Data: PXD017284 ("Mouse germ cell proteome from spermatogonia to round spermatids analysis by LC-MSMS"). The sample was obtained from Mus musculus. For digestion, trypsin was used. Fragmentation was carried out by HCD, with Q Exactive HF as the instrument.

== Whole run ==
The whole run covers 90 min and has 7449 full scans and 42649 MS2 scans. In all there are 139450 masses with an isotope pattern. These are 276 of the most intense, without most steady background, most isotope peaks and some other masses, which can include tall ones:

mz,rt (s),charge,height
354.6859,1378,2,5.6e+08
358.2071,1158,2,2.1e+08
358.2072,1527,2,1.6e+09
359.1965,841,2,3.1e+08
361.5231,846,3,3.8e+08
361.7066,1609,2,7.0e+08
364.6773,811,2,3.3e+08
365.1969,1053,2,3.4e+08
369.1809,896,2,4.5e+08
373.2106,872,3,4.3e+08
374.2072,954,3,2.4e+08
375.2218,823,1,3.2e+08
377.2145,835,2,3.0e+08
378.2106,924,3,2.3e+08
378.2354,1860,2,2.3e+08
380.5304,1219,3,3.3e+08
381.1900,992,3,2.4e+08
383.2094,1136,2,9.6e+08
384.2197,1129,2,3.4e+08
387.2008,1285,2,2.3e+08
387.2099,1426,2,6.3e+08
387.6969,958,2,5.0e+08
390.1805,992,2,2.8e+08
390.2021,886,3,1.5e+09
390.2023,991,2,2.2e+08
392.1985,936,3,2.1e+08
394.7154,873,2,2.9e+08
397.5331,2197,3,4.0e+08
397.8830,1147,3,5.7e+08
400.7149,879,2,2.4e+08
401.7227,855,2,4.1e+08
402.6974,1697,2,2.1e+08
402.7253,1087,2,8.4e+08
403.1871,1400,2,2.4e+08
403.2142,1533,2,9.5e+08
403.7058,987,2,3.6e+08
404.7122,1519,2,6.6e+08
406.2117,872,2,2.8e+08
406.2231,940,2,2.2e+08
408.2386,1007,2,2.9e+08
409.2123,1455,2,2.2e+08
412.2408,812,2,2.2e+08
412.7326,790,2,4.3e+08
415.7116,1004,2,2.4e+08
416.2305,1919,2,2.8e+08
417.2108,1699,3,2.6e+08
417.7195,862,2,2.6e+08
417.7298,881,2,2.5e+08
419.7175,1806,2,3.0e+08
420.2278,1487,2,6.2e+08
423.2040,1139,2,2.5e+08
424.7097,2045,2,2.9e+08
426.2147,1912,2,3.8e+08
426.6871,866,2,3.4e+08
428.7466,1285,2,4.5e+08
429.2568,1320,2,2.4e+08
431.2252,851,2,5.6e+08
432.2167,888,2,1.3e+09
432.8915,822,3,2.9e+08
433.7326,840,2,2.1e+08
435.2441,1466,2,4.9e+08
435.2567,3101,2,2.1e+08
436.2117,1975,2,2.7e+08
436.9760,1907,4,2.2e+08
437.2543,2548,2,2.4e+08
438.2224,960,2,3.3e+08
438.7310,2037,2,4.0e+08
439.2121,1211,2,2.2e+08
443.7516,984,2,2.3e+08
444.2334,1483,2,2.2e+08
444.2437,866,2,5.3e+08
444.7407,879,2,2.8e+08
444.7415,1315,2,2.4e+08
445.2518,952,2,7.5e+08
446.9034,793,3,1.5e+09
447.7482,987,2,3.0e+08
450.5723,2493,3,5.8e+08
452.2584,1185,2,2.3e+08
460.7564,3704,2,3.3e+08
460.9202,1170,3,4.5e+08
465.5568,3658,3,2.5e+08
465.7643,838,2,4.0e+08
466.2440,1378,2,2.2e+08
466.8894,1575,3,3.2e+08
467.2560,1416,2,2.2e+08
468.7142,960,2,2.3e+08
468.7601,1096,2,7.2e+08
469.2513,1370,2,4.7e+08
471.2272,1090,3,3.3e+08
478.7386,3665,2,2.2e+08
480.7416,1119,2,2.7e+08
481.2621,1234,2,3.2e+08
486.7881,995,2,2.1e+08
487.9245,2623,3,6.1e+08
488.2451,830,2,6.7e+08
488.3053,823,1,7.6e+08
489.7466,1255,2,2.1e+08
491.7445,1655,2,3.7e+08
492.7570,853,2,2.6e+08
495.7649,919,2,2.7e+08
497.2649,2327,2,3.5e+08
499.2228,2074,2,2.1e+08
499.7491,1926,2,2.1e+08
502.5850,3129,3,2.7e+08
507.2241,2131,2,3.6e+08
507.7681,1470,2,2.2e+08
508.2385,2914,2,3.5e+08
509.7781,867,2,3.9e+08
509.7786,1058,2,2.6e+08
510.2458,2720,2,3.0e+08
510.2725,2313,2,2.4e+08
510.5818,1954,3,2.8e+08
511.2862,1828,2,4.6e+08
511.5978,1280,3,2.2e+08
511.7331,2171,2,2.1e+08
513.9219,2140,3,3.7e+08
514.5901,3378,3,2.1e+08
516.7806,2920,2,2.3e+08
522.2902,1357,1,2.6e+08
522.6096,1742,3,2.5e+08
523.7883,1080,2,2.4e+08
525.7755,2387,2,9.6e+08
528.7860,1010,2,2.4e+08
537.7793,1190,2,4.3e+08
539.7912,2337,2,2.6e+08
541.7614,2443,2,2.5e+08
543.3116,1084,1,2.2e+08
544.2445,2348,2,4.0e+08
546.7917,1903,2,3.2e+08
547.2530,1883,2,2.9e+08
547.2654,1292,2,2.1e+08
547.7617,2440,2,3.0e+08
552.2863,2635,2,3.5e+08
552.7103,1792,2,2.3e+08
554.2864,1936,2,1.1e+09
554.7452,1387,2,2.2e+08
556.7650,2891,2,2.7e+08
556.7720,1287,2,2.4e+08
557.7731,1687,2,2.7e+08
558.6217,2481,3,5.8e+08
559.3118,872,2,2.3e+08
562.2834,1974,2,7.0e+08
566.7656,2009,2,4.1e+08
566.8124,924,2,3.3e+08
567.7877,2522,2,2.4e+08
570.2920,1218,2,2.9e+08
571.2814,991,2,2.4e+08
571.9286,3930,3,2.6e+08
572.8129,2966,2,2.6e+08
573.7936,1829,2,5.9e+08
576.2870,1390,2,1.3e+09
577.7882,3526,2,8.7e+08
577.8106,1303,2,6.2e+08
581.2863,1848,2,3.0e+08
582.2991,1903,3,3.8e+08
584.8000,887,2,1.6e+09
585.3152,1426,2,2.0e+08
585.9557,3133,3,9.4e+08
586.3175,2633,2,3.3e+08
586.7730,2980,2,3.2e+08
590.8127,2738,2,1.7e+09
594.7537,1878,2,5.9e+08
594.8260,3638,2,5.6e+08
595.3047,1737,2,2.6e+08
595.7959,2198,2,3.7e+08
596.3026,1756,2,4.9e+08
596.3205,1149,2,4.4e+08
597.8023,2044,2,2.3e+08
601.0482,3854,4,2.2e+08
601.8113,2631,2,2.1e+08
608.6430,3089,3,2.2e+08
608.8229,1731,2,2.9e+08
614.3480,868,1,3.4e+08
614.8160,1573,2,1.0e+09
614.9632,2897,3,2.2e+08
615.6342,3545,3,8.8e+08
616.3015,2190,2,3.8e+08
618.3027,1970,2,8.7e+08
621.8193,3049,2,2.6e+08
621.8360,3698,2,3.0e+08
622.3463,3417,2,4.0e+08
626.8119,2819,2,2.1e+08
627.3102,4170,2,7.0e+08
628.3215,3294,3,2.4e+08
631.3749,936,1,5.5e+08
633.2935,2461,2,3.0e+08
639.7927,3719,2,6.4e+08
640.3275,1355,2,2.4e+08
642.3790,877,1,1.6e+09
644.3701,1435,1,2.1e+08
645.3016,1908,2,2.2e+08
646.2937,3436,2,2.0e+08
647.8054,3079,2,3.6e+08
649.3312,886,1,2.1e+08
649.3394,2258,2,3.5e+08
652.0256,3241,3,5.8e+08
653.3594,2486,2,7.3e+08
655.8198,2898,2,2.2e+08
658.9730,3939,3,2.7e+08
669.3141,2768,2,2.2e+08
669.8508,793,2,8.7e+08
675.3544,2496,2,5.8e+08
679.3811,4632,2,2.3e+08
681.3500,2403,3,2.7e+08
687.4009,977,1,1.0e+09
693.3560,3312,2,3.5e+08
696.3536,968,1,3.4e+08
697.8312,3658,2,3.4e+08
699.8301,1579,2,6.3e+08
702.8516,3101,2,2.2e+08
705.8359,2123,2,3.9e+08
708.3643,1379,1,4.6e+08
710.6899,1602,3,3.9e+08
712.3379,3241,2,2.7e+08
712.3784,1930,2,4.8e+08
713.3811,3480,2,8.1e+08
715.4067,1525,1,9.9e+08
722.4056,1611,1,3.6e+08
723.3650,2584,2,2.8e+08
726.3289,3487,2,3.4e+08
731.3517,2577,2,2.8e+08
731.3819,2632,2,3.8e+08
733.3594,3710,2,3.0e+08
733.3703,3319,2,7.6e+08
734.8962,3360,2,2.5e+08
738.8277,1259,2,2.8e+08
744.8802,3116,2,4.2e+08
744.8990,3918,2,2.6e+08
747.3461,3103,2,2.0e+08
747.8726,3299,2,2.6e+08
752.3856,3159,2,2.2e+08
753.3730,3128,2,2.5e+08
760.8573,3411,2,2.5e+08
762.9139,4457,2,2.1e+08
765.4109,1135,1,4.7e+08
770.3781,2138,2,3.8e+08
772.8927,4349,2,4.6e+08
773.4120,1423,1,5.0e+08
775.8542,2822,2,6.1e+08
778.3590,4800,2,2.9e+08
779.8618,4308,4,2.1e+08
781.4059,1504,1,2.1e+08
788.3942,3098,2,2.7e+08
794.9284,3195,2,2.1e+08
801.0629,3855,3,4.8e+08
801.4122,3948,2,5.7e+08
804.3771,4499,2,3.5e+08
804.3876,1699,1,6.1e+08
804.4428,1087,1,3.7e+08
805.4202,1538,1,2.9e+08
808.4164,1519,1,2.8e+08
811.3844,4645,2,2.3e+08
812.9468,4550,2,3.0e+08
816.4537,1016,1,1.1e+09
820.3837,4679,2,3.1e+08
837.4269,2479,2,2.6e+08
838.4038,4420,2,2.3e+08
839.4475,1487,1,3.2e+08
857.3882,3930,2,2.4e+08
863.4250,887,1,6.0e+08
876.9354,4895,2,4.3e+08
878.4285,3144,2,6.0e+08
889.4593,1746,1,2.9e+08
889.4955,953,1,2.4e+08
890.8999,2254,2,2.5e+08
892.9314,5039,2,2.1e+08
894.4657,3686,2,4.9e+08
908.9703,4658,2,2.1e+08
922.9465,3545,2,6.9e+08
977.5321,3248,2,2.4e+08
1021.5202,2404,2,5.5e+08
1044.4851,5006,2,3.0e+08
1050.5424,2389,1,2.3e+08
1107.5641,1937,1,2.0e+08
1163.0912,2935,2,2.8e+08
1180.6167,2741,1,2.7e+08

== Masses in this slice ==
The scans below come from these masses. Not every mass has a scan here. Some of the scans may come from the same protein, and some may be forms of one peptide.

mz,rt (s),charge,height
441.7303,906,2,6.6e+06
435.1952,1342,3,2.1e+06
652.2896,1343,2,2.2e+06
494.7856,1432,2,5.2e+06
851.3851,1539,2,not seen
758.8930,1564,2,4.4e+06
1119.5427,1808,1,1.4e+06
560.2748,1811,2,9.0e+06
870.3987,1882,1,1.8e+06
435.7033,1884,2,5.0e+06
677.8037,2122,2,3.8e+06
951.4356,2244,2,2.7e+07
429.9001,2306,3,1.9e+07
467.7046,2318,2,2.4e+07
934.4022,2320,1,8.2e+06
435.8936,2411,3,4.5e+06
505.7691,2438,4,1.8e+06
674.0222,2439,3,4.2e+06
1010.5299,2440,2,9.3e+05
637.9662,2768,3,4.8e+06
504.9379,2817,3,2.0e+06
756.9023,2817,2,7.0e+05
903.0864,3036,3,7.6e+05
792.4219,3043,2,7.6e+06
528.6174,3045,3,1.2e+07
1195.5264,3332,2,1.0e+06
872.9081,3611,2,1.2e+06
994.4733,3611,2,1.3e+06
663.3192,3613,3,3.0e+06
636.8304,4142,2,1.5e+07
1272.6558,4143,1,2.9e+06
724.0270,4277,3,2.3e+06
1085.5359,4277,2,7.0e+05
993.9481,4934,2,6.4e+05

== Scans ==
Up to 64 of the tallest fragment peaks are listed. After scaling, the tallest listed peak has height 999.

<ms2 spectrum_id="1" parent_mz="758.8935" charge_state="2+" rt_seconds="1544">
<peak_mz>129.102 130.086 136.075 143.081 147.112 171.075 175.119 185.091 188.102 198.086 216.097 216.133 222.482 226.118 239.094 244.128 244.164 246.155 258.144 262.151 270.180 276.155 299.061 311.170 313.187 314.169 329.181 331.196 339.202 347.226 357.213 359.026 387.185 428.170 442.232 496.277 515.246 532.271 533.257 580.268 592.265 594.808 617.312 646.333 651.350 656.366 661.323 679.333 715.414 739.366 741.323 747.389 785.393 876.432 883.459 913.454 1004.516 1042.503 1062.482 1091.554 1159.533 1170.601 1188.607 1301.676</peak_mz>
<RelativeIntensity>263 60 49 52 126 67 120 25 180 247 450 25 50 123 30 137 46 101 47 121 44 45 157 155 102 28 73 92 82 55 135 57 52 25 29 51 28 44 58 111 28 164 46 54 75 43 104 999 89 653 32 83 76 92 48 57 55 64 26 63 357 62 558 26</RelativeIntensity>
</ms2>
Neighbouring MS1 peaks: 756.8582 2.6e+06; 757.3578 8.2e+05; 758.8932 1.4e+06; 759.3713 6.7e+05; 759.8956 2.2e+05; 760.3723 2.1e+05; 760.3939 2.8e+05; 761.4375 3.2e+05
Best candidate: NTLPSKETIEQEK
Match confidence: 0.99
Alternatives: n/a
Annotated peaks:
129.102: y1-H2O
130.086: y1-NH3
147.112: y1
188.102: a2
198.086: b2-H2O
216.097: b2
258.144: y2-H2O
276.155: y2
311.170: b3-H2O
313.187: internal PSK
329.181: b3
387.185: y3-NH3
442.232: internal PSKE
515.246: y4-H2O
533.257: y4
594.808: y10++
646.333: y5
651.350: y11++
747.389: y6
876.432: y7
1004.516: y8
1091.554: y9
1170.601: y10-H2O
1188.607: y10

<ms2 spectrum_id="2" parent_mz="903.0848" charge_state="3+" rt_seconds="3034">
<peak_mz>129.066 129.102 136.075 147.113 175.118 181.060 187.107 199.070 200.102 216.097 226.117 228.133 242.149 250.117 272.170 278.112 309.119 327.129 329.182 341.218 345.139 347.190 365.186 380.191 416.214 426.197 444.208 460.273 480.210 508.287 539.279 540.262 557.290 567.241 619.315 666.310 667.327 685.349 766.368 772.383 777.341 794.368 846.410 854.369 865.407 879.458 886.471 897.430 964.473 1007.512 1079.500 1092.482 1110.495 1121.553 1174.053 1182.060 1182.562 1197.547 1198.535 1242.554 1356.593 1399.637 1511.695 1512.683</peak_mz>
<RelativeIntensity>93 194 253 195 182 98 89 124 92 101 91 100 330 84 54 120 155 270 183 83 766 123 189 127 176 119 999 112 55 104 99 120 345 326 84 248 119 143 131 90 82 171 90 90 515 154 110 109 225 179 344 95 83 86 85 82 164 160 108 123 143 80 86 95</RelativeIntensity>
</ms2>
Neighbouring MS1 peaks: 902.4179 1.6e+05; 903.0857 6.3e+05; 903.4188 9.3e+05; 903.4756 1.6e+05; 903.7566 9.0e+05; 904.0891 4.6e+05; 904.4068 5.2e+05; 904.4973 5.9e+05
Best candidate: ESQPGPQKEELQNYDVAQVSDSMK
Match confidence: 0.99
Alternatives: n/a
Annotated peaks:
129.102: y1-H2O
136.075: immonium Y
147.113: y1
187.107: internal VS
199.070: b2-H2O
200.102: internal AQ
216.097: internal SQ
226.117: internal QP
228.133: internal QV
242.149: internal LQ
250.117: internal NY-CO
278.112: internal NY
327.129: b3-H2O
345.139: b3
365.186: y3
380.191: internal QPGP
480.210: y4
508.287: internal PGPQK
567.241: y5
666.310: y6
667.327: b12-H2O++
777.341: y7-NH3
794.368: y7
865.407: y8
964.473: y9
1079.500: y10
1092.482: b10-H2O
1110.495: b10
1182.060: y21++
1182.562: y21++ iso1
1242.554: y11
1356.593: y12

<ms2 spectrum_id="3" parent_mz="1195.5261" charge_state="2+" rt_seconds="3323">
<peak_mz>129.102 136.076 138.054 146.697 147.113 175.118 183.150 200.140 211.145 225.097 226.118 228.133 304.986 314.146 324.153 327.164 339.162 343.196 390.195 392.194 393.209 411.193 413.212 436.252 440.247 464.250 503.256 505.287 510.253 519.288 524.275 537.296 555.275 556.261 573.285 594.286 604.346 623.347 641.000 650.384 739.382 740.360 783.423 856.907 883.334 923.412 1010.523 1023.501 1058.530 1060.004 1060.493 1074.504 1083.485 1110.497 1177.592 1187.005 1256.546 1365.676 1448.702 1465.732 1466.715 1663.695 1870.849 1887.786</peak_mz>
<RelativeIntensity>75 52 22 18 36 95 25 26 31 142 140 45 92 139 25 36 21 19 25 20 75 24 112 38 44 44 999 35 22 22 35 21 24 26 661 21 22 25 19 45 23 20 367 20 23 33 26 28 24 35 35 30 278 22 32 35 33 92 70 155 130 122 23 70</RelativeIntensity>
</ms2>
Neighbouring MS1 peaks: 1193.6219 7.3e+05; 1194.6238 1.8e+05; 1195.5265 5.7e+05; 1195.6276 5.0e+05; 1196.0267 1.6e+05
Best candidate: HSPPELSQEEFGESFADPGSSR
Match confidence: 0.60
Alternatives: n/a
Annotated peaks:
175.118: y1
225.097: b2
324.153: internal PPE
503.256: y5
555.275: internal PELSQ
923.412: y9
1083.485: y20++
1187.005: precursor-NH3++
1256.546: y12
1887.786: b17

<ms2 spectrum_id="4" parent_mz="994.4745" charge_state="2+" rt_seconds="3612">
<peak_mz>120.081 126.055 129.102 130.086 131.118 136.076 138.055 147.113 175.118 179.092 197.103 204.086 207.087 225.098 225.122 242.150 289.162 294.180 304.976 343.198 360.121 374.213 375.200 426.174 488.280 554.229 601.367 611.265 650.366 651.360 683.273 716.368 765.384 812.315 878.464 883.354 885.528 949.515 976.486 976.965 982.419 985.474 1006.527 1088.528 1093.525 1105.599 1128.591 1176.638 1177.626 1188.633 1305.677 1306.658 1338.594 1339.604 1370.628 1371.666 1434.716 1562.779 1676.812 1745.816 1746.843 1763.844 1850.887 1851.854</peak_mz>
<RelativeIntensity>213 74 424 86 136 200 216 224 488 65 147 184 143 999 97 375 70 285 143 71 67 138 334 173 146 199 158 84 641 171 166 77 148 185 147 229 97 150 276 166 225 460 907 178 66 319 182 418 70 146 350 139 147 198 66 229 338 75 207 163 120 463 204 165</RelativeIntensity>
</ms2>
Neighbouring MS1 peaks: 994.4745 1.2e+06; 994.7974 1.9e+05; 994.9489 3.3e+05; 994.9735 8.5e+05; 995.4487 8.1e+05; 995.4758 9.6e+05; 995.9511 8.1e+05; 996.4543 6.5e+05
Best candidate: HSSNQEEAVGALDFTLNR
Match confidence: 0.99
Alternatives: n/a
Annotated peaks:
120.081: immonium F
175.118: y1
197.103: a2
207.087: b2-H2O
225.098: b2
289.162: y2
426.174: b4
554.229: b5
650.366: y5
683.273: b6
765.384: y6
812.315: b7
878.464: y7
883.354: b8
949.515: y8
982.419: b9
985.474: precursor-H2O++
1006.527: y9
1105.599: y10
1176.638: y11
1305.677: y12
1338.594: b13
1339.604: b13 iso1
1434.716: y13
1562.779: y14
1676.812: y15
1746.843: y16-NH3
1763.844: y16
1850.887: y17
Probable second peptide in the scan: IQTC(cam)LNENEGNILIAER (2+), giving b2 242.150, b3 343.198, y3 375.200, y4 488.280, y5 601.367

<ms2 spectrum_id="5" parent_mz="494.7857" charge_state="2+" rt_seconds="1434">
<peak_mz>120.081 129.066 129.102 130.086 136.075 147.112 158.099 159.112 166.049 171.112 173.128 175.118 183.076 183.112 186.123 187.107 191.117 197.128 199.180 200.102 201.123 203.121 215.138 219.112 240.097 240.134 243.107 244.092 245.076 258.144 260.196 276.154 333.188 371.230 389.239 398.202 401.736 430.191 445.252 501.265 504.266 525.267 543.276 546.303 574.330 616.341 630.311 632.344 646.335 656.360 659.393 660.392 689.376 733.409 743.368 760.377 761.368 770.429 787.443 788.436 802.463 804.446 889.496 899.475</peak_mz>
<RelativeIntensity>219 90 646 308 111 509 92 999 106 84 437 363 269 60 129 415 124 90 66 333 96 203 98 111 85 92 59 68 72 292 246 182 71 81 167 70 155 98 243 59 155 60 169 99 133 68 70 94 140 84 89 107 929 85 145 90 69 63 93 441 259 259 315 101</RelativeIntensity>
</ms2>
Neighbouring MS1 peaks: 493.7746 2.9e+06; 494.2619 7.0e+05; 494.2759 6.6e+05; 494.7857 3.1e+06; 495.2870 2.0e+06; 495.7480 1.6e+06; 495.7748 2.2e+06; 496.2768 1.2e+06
Best candidate: VSIGKDELK
Match confidence: 0.99
Alternatives: n/a
Annotated peaks:
129.102: y1-H2O
130.086: y1-NH3
147.112: y1
159.112: a2
187.107: b2
240.134: internal SIG-H2O
258.144: internal SIG
260.196: y2
371.230: y3-H2O
389.239: y3
401.736: y7++
430.191: internal GKDE
445.252: y8++
504.266: y4
689.376: y6
802.463: y7
889.496: y8

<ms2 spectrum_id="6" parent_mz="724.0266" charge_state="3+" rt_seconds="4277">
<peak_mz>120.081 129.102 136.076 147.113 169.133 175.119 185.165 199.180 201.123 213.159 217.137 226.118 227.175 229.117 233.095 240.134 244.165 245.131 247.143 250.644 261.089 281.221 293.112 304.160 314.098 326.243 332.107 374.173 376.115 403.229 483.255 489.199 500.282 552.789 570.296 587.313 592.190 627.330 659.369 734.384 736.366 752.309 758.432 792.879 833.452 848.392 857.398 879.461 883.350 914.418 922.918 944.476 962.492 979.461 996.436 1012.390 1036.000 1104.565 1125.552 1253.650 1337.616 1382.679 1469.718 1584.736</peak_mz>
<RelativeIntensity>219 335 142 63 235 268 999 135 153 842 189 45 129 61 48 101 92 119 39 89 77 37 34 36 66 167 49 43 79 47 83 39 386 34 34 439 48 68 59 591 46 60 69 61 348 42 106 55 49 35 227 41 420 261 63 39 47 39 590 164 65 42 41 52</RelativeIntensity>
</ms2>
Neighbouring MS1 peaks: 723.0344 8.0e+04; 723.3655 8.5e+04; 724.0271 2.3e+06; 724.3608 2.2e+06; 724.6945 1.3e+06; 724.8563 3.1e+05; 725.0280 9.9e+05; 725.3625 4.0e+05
Best candidate: VLLMEDSEKYEVFSPVER
Match confidence: 0.99
Alternatives: n/a
Annotated peaks:
120.081: immonium F
136.076: immonium Y
175.119: y1
185.165: a2
199.180: internal LL-CO
201.123: internal EV-CO
213.159: b2
217.137: internal LM-CO
227.175: internal LL
229.117: internal EV
233.095: internal ME-CO
245.131: internal LM
247.143: internal VF
250.644: y4++
261.089: internal ME
293.112: internal YE
304.160: y2
314.098: internal EDS-H2O
326.243: b3
332.107: internal EDS
374.173: internal LME
376.115: internal MED
403.229: y3
483.255: y4-NH3
489.199: internal LMED
500.282: y4
587.313: y5
627.330: y10++
734.384: y6
792.879: y13++
833.452: y7
848.392: y14-H2O++
857.398: y14++
922.918: y15++
944.476: y8-H2O
962.492: y8
979.461: y16++
1036.000: y17++
1125.552: y9
1253.650: y10
1337.616: b11
1382.679: y11
1469.718: y12
1584.736: y13

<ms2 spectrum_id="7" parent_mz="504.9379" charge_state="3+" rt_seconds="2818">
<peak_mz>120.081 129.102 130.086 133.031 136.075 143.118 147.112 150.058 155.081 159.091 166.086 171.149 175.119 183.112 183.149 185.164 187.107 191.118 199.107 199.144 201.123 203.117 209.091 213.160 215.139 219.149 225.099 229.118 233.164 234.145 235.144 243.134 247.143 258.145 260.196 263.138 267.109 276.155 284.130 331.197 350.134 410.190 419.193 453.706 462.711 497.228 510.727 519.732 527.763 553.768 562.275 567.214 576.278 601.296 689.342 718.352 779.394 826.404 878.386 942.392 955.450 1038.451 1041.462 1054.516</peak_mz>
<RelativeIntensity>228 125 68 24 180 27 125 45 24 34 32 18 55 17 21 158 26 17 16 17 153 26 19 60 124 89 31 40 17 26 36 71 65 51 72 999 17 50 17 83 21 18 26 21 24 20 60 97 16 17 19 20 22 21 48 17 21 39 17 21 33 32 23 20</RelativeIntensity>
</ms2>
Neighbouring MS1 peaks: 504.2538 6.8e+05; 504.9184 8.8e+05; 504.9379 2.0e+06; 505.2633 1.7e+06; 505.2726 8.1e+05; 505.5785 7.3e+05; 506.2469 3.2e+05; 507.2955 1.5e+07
Best candidate: LVVFVEHGQEDLK
Match confidence: 0.99
Alternatives: n/a
Annotated peaks:
120.081: immonium F
129.102: y1-H2O
130.086: y1-NH3
147.112: y1
185.164: a2
213.160: b2
260.196: y2
527.763: y9++
601.296: y10++
689.342: y6
826.404: y7
955.450: y8
1054.516: y9

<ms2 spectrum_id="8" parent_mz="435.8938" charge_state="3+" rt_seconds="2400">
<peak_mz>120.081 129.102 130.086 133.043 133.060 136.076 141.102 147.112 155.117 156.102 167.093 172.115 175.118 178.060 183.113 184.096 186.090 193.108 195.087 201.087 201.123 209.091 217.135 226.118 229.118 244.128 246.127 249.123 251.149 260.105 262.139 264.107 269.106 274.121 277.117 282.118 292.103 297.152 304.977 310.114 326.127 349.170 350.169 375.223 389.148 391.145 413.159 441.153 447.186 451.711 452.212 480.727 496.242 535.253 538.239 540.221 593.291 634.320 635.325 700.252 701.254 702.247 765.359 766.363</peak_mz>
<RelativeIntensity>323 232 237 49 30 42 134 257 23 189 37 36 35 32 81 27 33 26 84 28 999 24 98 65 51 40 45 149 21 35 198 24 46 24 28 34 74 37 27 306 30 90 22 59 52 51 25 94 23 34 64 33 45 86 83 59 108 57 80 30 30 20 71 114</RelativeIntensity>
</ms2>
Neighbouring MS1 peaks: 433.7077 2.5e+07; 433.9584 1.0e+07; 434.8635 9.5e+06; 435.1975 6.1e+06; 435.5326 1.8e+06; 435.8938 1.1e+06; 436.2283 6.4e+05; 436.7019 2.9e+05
Best candidate: MLSDLNKDLEK
Match confidence: 0.60
Alternatives: n/a
Annotated peaks:
129.102: y1-H2O
130.086: y1-NH3
147.112: y1
217.135: a2
244.128: y4-NH3++
447.186: b4
Probable second peptide in the scan: DIDGHMVC(cam)LDK (3+), giving b2 229.118, y2 262.139, y3 375.223, y4 535.253, y5 634.320, y6 765.359

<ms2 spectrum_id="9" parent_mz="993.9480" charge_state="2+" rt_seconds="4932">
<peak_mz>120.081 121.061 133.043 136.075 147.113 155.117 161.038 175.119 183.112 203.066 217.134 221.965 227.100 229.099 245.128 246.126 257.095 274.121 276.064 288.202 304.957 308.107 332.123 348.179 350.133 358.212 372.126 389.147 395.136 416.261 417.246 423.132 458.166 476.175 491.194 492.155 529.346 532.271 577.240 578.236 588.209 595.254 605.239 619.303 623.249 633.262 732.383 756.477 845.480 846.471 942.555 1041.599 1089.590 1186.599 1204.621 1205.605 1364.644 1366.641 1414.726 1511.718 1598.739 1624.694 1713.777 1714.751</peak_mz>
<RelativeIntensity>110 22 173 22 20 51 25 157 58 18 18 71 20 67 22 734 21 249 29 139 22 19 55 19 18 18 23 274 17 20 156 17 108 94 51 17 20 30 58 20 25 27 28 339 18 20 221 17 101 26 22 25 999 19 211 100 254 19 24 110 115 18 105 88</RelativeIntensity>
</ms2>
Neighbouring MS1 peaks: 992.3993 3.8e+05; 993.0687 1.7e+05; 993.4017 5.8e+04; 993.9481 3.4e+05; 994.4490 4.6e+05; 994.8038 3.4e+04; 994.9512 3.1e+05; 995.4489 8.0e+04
Best candidate: C(cam)LDSFC(cam)DPFLISDELR
Match confidence: 0.99
Alternatives: n/a
Annotated peaks:
120.081: immonium F
133.043: a1
175.119: y1
203.066: internal DS
217.134: internal PF-CO
245.128: internal PF
246.126: a2
274.121: b2
276.064: internal C(cam)D
288.202: y2
308.107: internal FC(cam)
332.123: internal DSF-H2O
350.133: internal DSF
358.212: internal PFL
389.147: b3
395.136: internal SFC(cam)
417.246: y3
423.132: internal FC(cam)D
458.166: b4-H2O
476.175: b4
532.271: y4
595.254: a5
605.239: b5-H2O
619.303: y5
623.249: b5
732.383: y6
845.480: y7
1089.590: y9
1186.599: y10-H2O
1204.621: y10
1364.644: y11
1511.718: y12
1598.739: y13
1713.777: y14

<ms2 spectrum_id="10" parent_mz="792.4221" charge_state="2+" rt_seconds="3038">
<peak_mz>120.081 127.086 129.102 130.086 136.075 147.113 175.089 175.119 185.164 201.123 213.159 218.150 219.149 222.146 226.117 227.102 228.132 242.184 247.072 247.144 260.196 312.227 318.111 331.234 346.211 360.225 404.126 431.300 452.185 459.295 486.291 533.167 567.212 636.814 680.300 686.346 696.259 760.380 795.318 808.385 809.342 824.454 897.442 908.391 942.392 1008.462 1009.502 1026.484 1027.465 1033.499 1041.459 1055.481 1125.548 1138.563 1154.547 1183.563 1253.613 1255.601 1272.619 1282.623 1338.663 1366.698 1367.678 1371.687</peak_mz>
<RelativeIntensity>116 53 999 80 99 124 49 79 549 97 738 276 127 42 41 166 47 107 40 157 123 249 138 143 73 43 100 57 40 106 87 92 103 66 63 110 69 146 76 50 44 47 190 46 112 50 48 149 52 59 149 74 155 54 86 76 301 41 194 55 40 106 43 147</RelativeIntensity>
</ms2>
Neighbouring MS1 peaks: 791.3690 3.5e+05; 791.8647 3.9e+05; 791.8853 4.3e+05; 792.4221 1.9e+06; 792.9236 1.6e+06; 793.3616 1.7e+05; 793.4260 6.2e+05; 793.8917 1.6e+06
Relative to scan 7, the neutral mass is about 71.04 Da heavier. Recurring here: scan 7's b2. Shifted by that mass: that scan's y1 to 218.150 (y2 here), y2 to 331.234 (y3 here), y6 to 760.380 (y7 here), y7 to 897.442 (y8 here), y8 to 1026.484 (y9 here).
Best candidate: LVVFVEHGQEDLKA
Match confidence: 0.99
Alternatives: n/a
Annotated peaks:
120.081: immonium F
185.164: a2
201.123: y2-NH3
213.159: b2
218.150: y2
219.149: internal VF-CO
242.184: internal LK
247.144: internal VF
312.227: b3
331.234: y3
346.211: internal VVF
431.300: a4
452.185: internal EHGQ
459.295: b4
636.814: y11++
686.346: y12++
760.380: y7
897.442: y8
1026.484: y9
1125.548: y10
1253.613: b11
1255.601: y11-NH3
1272.619: y11
1366.698: b12
1371.687: y12

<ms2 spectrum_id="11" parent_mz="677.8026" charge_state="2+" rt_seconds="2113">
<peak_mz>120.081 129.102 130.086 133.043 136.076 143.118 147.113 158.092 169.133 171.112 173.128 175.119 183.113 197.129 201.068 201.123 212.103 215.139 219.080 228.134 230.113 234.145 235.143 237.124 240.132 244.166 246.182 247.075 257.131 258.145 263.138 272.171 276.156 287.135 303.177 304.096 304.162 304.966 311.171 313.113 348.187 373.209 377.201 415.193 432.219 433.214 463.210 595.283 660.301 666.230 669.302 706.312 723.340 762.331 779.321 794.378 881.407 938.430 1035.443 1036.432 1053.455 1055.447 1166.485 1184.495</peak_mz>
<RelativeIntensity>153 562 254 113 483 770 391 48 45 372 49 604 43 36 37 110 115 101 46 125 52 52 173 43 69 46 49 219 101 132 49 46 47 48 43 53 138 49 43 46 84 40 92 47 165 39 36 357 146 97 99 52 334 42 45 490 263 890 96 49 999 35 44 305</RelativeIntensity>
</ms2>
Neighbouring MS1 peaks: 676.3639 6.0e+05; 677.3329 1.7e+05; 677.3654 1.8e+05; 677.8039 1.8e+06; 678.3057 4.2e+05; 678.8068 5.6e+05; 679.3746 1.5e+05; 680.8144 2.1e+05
Best candidate: GLMDGSAQYQER
Match confidence: 0.99
Alternatives: n/a
Annotated peaks:
136.076: immonium Y
143.118: a2
158.092: y1-NH3
171.112: b2
175.119: y1
219.080: internal MD-CO
247.075: internal MD
287.135: y2-NH3
304.096: internal MDG
304.162: y2
415.193: y3-NH3
432.219: y3
595.283: y4
706.312: y5-NH3
723.340: y5
794.378: y6
881.407: y7
938.430: y8
1035.443: y9-H2O
1036.432: y9-NH3
1053.455: y9
1166.485: y10-H2O
1184.495: y10

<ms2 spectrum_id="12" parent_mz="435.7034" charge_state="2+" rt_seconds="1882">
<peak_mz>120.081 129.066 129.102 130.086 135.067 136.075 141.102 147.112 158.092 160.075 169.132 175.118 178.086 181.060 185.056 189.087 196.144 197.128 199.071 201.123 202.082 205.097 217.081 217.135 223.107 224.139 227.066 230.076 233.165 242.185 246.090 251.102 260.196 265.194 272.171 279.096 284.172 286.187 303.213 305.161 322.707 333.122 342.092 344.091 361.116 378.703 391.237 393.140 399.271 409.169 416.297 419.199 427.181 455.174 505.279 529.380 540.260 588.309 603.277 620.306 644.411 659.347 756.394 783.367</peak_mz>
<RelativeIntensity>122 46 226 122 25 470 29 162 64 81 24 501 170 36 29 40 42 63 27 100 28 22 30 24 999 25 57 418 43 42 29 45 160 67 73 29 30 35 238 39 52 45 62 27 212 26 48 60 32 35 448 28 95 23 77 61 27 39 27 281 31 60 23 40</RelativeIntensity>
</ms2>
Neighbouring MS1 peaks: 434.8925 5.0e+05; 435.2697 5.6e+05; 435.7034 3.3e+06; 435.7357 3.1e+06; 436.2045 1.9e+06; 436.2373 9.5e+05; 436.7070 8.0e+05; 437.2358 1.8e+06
Best candidate: SYDNMLK
Match confidence: 0.99
Alternatives: n/a
Annotated peaks:
129.102: y1-H2O
130.086: y1-NH3
136.075: immonium Y
147.112: y1
223.107: a2
242.185: y2-H2O
251.102: b2
260.196: y2
361.116: internal DNM
391.237: y3
393.140: internal YDN
505.279: y4
603.277: y5-NH3
620.306: y5
783.367: y6

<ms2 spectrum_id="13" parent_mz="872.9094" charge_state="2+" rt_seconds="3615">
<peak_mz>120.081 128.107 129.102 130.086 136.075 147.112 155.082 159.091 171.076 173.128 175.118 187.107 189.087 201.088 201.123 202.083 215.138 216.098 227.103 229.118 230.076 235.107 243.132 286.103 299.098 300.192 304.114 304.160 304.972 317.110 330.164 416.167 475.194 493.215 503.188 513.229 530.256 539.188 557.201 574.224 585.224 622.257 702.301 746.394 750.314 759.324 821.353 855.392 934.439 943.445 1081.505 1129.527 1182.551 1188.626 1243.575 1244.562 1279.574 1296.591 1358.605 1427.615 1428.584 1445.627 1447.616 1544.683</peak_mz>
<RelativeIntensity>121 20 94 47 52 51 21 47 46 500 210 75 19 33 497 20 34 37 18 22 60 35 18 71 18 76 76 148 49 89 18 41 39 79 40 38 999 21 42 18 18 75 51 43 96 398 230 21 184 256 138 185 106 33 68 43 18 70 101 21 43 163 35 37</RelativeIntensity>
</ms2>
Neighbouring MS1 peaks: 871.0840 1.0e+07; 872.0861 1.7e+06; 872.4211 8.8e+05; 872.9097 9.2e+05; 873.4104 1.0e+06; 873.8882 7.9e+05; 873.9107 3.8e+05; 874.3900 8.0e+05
Best candidate: SIVSNN(deam)WALGGDPEER
Match confidence: 0.60
Alternatives: SIVSN(deam)NWALGGDPEER (0.40)
Positional isomers that this scan does not fully resolve.
Annotated peaks, assuming the first:
159.091: immonium W
173.128: a2
175.118: y1
187.107: internal VS
201.123: b2
202.083: internal SN
227.103: internal PE
230.076: internal NN(deam)
299.098: internal SNN(deam)-H2O
300.192: b3
304.160: y2
317.110: internal SNN(deam)
503.188: internal SNN(deam)W
513.229: y4-NH3
530.256: y4
702.301: y6
759.324: y7
855.392: b8-H2O
943.445: y9
1129.527: y10
1244.562: y11
1358.605: y12
1427.615: y13-H2O
1428.584: y13-NH3
1445.627: y13
1544.683: y14

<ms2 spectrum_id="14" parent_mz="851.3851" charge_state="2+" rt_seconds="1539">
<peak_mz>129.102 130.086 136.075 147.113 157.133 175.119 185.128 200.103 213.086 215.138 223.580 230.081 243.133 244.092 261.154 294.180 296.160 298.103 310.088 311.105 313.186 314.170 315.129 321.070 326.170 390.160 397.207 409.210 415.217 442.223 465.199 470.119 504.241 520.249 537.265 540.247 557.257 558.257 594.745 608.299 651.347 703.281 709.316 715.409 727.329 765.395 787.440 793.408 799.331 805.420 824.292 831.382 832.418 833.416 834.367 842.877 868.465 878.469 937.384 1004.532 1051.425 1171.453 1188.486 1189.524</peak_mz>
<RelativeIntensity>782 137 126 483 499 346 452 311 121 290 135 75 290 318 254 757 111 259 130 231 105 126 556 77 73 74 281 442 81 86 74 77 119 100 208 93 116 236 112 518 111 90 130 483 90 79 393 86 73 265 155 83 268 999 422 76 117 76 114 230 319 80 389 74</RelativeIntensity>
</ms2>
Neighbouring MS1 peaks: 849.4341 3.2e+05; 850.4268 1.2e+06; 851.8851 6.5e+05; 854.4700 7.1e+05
Best candidate: AIETVHNLC(cam)C(cam)NENK
Match confidence: 0.99
Alternatives: n/a
Annotated peaks:
129.102: y1-H2O
130.086: y1-NH3
147.113: y1
157.133: a2
185.128: b2
261.154: y2
296.160: b3-H2O
314.170: b3
397.207: b4-H2O
415.217: b4
504.241: y4
594.745: y9++
651.347: b6
765.395: b7
824.292: y6
842.877: precursor-NH3++
878.469: b8
937.384: y7
1051.425: y8
1171.453: y9-NH3
1188.486: y9

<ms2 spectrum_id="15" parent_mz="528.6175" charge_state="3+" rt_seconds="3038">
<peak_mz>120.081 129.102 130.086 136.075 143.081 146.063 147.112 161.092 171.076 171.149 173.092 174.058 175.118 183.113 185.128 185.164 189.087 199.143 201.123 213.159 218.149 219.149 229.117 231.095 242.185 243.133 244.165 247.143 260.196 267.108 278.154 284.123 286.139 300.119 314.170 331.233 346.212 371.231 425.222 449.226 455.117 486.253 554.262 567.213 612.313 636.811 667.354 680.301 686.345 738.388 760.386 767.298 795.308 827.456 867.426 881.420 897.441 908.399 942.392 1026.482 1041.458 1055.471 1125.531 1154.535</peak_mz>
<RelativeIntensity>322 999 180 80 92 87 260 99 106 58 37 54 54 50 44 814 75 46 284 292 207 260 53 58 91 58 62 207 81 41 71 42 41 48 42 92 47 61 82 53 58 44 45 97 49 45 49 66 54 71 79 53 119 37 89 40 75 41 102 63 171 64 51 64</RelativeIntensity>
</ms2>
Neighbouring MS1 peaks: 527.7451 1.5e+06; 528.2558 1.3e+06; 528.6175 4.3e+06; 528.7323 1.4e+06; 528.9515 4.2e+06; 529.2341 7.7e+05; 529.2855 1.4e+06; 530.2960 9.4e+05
The same neutral mass as scan 10, at another charge and at about the same time. Recurring here: scan 10's b2, y2, y3, y7, y8, y9, y11++ and y12++.
Best candidate: LVVFVEHGQEDLKA
Match confidence: 0.99
Alternatives: n/a
Annotated peaks:
120.081: immonium F
185.164: a2
201.123: y2-NH3
213.159: b2
218.149: y2
331.233: y3
346.212: internal VVF
449.226: y8++
486.253: internal EDLK
636.811: y11++
686.345: y12++
760.386: y7
897.441: y8
1026.482: y9
Probable second peptide in the scan: STEALEFMK (2+), giving y1 147.112, b2 189.087, y2 278.154, y3 425.222, y4 554.262, y6 738.388, y7 867.426

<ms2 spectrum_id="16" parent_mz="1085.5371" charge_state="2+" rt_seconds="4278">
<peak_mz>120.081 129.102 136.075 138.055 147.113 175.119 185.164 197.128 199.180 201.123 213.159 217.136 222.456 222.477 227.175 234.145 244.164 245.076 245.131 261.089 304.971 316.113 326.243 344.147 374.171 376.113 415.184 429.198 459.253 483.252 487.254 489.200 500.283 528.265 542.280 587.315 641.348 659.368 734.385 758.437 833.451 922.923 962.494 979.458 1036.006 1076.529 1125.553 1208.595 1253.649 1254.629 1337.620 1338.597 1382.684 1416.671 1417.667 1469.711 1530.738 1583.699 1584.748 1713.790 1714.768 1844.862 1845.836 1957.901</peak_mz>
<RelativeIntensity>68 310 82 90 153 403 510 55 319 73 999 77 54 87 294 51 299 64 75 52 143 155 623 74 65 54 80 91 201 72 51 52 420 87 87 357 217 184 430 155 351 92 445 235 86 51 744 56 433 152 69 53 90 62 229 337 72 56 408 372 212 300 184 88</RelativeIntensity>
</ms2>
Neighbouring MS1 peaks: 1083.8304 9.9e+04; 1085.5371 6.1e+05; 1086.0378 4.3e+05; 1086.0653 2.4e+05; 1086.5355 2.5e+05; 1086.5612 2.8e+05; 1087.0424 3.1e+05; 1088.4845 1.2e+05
Same neutral mass as scan 6, at another charge and at about the same time. The peaks in common include that scan's y9, y10, y11, y12, y13, y15++, y16++ and y17++.
Best candidate: VLLMEDSEKYEVFSPVER
Match confidence: 0.99
Alternatives: n/a
Annotated peaks:
120.081: immonium F
136.075: immonium Y
175.119: y1
185.164: a2
197.128: internal PV
199.180: internal LL-CO
213.159: b2
217.136: internal LM-CO
227.175: internal LL
245.076: internal ED
245.131: internal LM
261.089: internal ME
326.243: b3
374.171: internal LME
376.113: internal MED
483.252: y4-NH3
489.200: internal LMED
500.283: y4
587.315: y5
734.385: y6
833.451: y7
922.923: y15++
962.494: y8
979.458: y16++
1036.006: y17++
1076.529: precursor-H2O++
1125.553: y9
1208.595: b10
1253.649: y10
1337.620: b11
1382.684: y11
1469.711: y12
1584.748: y13
1713.790: y14
1957.901: y16

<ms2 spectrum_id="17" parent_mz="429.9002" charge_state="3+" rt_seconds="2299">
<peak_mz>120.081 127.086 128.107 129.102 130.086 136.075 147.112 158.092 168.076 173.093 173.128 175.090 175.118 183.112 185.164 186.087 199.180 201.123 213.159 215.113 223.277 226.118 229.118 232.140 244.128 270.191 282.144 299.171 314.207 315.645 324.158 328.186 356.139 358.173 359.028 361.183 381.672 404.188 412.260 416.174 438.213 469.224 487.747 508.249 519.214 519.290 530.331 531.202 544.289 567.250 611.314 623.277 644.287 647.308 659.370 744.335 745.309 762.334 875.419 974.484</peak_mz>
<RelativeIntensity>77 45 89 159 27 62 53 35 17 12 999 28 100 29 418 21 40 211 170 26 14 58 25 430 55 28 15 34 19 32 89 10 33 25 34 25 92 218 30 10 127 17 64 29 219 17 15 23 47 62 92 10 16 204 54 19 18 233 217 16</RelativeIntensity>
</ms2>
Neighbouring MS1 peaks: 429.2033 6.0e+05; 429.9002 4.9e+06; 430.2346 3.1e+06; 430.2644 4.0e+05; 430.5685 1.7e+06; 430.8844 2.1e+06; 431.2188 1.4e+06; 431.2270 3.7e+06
Best candidate: SILVLDKDGDGR
Match confidence: 0.99
Alternatives: n/a
Annotated peaks:
158.092: y1-NH3
173.128: a2
175.118: y1
183.112: b2-H2O
185.164: internal LV-CO
201.123: b2
213.159: internal LV
215.113: y2-NH3
229.118: internal LD
232.140: y2
244.128: internal DK
314.207: b3
315.645: y6-NH3++
324.158: y6++
328.186: internal VLD
381.672: y7++
404.188: y4
416.174: internal DKDG
438.213: y8++
487.747: y9++
519.214: y5
544.289: y10++
647.308: y6
745.309: y7-NH3
762.334: y7
875.419: y8
974.484: y9

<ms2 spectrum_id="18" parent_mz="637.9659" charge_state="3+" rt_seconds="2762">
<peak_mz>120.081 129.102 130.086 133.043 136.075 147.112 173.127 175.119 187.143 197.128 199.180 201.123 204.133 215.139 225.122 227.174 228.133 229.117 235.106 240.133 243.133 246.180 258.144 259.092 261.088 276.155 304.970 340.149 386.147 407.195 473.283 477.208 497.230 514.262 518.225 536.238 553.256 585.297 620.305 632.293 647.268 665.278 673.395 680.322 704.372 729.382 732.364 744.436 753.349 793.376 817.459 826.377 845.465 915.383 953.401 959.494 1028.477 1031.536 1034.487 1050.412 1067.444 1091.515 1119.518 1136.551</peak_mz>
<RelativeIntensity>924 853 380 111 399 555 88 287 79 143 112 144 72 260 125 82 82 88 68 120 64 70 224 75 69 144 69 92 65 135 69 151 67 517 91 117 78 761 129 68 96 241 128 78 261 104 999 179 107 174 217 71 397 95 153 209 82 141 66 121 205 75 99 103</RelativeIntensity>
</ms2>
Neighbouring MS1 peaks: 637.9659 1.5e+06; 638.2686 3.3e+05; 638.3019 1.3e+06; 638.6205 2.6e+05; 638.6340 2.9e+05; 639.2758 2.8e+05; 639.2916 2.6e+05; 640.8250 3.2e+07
Best candidate: RLEDAFLNC(cam)KEEMEK
Match confidence: 0.99
Alternatives: n/a
Annotated peaks:
120.081: immonium F
129.102: y1-H2O
130.086: y1-NH3
133.043: immonium C(cam)
147.112: y1
215.139: internal LE-CO
225.122: internal LE-H2O
228.133: internal LN
243.133: internal LE
258.144: y2-H2O
259.092: internal EE
261.088: internal EM
276.155: y2
407.195: y3
477.208: y7++
497.230: b4-NH3
514.262: b4
518.225: y4-H2O
536.238: y4
585.297: b5
632.293: precursor-NH3+++
647.268: y5-H2O
665.278: y5
680.322: b11-NH3++
704.372: a6
732.364: b6
753.349: b12++
793.376: y6
953.401: y7
959.494: b8
1050.412: y8-NH3
1067.444: y8
1119.518: b9

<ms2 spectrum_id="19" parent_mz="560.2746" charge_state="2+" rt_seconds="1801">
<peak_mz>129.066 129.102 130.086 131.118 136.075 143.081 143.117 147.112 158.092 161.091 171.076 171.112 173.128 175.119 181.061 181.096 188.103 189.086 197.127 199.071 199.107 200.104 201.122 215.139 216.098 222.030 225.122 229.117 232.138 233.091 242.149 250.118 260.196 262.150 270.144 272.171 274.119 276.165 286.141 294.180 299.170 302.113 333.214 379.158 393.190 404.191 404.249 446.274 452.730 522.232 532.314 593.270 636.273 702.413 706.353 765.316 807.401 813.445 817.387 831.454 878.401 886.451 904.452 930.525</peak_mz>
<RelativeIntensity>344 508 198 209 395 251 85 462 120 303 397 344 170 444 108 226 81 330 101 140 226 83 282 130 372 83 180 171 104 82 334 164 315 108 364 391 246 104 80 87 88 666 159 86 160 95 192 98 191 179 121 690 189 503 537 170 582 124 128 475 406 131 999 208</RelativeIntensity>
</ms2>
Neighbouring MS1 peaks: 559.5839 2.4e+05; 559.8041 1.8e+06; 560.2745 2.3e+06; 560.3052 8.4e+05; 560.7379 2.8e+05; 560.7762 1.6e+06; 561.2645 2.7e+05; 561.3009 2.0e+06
Best candidate: TNPTLAESMR
Match confidence: 0.99
Alternatives: n/a
Annotated peaks:
158.092: y1-NH3
175.119: y1
188.103: a2
199.071: b2-NH3
216.098: b2
393.190: y3
452.730: y8++
522.232: y4
593.270: y5
706.353: y6
807.401: y7
886.451: y8-H2O
904.452: y8

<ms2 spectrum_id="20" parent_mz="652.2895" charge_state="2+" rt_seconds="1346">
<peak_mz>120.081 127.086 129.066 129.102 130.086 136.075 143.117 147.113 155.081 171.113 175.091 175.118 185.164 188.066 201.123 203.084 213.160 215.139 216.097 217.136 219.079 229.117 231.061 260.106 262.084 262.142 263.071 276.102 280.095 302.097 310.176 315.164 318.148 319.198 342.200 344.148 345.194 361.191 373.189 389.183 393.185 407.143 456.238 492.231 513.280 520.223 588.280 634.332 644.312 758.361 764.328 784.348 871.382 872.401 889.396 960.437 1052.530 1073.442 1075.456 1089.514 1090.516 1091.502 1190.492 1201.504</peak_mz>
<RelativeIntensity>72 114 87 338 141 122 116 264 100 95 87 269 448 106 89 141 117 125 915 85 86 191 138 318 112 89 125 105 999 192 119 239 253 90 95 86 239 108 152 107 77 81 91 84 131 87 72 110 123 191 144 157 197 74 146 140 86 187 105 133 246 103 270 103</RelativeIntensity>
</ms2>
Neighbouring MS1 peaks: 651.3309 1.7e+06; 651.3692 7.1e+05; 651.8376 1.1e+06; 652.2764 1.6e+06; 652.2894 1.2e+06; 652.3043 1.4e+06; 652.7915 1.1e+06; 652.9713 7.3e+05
Best candidate: IN(deam)DAMNMGHTAK
Match confidence: 0.99
Alternatives: n/a
Annotated peaks:
129.102: y1-H2O
130.086: y1-NH3
147.113: y1
201.123: a2
229.117: b2
302.097: internal N(deam)DA
319.198: y3
344.148: b3
513.280: y5
644.312: y6
758.361: y7
871.382: y8-H2O
889.396: y8
960.437: y9
1075.456: y10
1190.492: y11

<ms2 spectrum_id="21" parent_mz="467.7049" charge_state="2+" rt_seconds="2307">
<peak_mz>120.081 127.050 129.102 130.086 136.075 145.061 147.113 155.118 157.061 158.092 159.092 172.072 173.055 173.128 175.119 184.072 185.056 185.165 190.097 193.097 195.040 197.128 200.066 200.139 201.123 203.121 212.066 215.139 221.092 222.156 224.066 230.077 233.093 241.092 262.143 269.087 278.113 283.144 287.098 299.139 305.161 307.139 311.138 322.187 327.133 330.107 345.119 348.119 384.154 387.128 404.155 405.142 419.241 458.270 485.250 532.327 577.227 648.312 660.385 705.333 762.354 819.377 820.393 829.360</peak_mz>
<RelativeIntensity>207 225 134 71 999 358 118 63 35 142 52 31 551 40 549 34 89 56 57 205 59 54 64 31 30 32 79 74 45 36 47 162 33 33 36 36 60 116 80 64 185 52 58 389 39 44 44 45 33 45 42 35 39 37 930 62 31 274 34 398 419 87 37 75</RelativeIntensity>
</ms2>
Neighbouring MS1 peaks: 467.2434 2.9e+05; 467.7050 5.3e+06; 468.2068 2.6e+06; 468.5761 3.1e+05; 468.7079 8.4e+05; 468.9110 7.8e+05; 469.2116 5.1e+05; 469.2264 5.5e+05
Best candidate: DGGGYYFR
Match confidence: 0.99
Alternatives: n/a
Annotated peaks:
120.081: immonium F
136.075: immonium Y
145.061: a2
158.092: y1-NH3
172.072: internal GGG
173.055: b2
175.119: y1
193.097: internal GY-CO
212.066: b3-H2O
221.092: internal GY
230.077: b3
269.087: b4-H2O
278.113: internal GGY
283.144: internal YF-CO
287.098: b4
299.139: internal YY-CO
305.161: y2-NH3
311.138: internal YF
322.187: y2
327.133: internal YY
384.154: internal GYY
485.250: y3
648.312: y4
705.333: y5
762.354: y6
819.377: y7

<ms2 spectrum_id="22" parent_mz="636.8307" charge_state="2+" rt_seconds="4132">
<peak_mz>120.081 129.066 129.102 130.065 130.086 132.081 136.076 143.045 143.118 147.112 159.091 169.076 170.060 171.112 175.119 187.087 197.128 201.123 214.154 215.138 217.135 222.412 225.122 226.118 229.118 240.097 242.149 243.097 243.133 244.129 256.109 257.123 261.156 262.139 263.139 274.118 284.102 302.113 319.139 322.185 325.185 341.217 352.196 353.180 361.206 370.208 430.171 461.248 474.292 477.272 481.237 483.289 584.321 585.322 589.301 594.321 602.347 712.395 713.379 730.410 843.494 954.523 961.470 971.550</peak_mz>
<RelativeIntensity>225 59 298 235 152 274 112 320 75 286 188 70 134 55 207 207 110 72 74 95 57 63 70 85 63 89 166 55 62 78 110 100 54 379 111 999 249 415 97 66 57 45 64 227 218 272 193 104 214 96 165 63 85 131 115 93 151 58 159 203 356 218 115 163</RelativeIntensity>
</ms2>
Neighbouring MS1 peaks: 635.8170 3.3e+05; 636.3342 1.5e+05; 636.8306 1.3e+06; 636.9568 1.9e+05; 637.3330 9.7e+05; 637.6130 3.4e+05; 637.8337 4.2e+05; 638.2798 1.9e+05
Best candidate: DWQLQQLVDK
Match confidence: 0.99
Alternatives: n/a
Annotated peaks:
129.102: y1-H2O
130.086: y1-NH3
147.112: y1
159.091: immonium W
214.154: internal QL-CO
242.149: internal QL
244.129: y2-H2O
257.123: internal QQ
262.139: y2
274.118: a2
284.102: b2-H2O
302.113: b2
341.217: internal QLV
361.206: y3
370.208: internal QLQ
430.171: b3
474.292: y4
477.272: y8-H2O++
483.289: internal LQQL
585.322: y5-NH3
602.347: y5
712.395: y6-H2O
713.379: y6-NH3
730.410: y6
843.494: y7
954.523: y8-NH3
971.550: y8

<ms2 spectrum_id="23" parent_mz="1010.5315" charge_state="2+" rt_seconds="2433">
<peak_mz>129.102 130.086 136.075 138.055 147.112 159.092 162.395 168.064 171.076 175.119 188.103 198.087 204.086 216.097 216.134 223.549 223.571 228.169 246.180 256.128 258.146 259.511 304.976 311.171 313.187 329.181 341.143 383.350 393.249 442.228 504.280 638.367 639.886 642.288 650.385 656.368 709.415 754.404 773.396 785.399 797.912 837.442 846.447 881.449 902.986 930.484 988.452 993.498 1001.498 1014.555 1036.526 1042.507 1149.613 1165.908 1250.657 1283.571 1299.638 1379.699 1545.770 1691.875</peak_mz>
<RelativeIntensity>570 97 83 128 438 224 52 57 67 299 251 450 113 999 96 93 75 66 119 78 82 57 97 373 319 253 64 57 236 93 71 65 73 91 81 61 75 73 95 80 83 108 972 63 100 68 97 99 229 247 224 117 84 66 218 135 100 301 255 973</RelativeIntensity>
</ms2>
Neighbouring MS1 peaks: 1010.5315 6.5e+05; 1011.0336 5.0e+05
Relative to scan 1, the neutral mass is about 503.28 Da heavier. Shared peaks include scan 1's b2, b3 and y1. Shifted by that mass: that scan's y4 to 1036.526 (y8 here), y5 to 1149.613 (y9 here), y6 to 1250.657 (y10 here), y7 to 1379.699 (y11 here), y10 to 1691.875 (y14 here).
Best candidate: NTLPSKETIEQEKEFVK
Match confidence: 0.99
Alternatives: n/a
Annotated peaks:
129.102: y1-H2O
130.086: y1-NH3
147.112: y1
188.103: a2
198.087: b2-H2O
216.097: b2
216.134: internal SK
228.169: y2-H2O
246.180: y2
258.146: internal KE
311.171: b3-H2O
313.187: internal PSK
329.181: b3
393.249: y3
442.228: internal PSKE
504.280: y4-H2O
650.385: y5
754.404: y12++
797.912: y13++
837.442: y14-H2O++
846.447: y14++
902.986: y15++
1036.526: y8
1149.613: y9
1250.657: y10
1379.699: y11
1691.875: y14

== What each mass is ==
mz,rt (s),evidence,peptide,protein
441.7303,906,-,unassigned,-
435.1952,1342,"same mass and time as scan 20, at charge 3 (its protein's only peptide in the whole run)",IN(deam)DAMNMGHTAK,Coq9 (rests on one peptide)
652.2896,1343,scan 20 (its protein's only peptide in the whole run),IN(deam)DAMNMGHTAK,Coq9 (rests on one peptide)
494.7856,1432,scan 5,VSIGKDELK,Nelfcd
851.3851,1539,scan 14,AIETVHNLC(cam)C(cam)NENK,Nelfcd
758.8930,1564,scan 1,NTLPSKETIEQEK,Tmsb15a
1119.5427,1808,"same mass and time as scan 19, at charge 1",TNPTLAESMR,Syce3
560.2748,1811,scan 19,TNPTLAESMR,Syce3
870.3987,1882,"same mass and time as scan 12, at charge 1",SYDNMLK,Syce3
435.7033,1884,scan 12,SYDNMLK,Syce3
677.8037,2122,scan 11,GLMDGSAQYQER,Ecd
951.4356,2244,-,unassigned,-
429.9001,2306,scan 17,SILVLDKDGDGR,Ppp3r2
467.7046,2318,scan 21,DGGGYYFR,Cfap300
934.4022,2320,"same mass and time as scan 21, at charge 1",DGGGYYFR,Cfap300
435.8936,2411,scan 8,MLSDLNKDLEK (uncertain),"Syce3, if the peptide is right"
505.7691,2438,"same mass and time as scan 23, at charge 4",NTLPSKETIEQEKEFVK,Tmsb15a
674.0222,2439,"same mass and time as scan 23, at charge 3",NTLPSKETIEQEKEFVK,Tmsb15a
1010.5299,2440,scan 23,NTLPSKETIEQEKEFVK,Tmsb15a
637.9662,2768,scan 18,RLEDAFLNC(cam)KEEMEK,Syce3
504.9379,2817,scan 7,LVVFVEHGQEDLK,Ppp3r2
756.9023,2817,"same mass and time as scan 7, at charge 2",LVVFVEHGQEDLK,Ppp3r2
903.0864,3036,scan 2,ESQPGPQKEELQNYDVAQVSDSMK,Ecd
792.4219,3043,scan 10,LVVFVEHGQEDLKA,Ppp3r2
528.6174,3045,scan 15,LVVFVEHGQEDLKA,Ppp3r2
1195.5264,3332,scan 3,HSPPELSQEEFGESFADPGSSR (uncertain),"Sec16a, if the peptide is right"
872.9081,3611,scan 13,SIVSNN(deam)WALGGDPEER (site uncertain),Sec16a
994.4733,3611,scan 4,HSSNQEEAVGALDFTLNR,Sec16a
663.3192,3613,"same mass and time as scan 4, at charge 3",HSSNQEEAVGALDFTLNR,Sec16a
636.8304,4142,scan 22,DWQLQQLVDK,Ppp3r2
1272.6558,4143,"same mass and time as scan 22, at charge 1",DWQLQQLVDK,Ppp3r2
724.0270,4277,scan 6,VLLMEDSEKYEVFSPVER,Cfap300
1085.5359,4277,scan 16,VLLMEDSEKYEVFSPVER,Cfap300
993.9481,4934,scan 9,C(cam)LDSFC(cam)DPFLISDELR,Cfap300

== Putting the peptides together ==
- Scans 1 and 23: 2 peptides of Thymosin beta 15a (Tmsb15a, A2AEH9). These scans cover residues 61-77 of its 79 residues.
- Scans 2 and 11: 2 peptides of Protein ecdysoneless homolog (Ecd, Q9CS74). These scans cover residues 348-359 and 435-458 of its 641 residues.
- Scans 4 and 13: 2 peptides of Protein transport protein Sec16A (Sec16a, E9QAT4). These scans cover residues 891-906 and 1001-1018 of its 2357 residues. Scan 3 may belong here too.
- Scans 5 and 14: 2 peptides of Negative elongation factor D (Nelfcd, Q922L6). These scans cover residues 377-385 and 390-403 of its 591 residues.
- Scans 6, 9, 16 and 21: 3 peptides of Cilia- and flagella-associated protein 300 (Cfap300, Q8CC70). These scans cover residues 8-15, 129-144 and 146-163 of its 267 residues.
- Scans 7, 10, 15, 17 and 22: 4 peptides of Calcineurin subunit B type 2 (Ppp3r2, Q63811). These scans cover residues 126-147 and 166-179 of its 179 residues.
- Scans 12, 18 and 19: 3 peptides of Synaptonemal complex central element protein 3 (Syce3, B5KM66). These scans cover residues 10-16 and 51-75 of its 88 residues. Scan 8 may belong here too.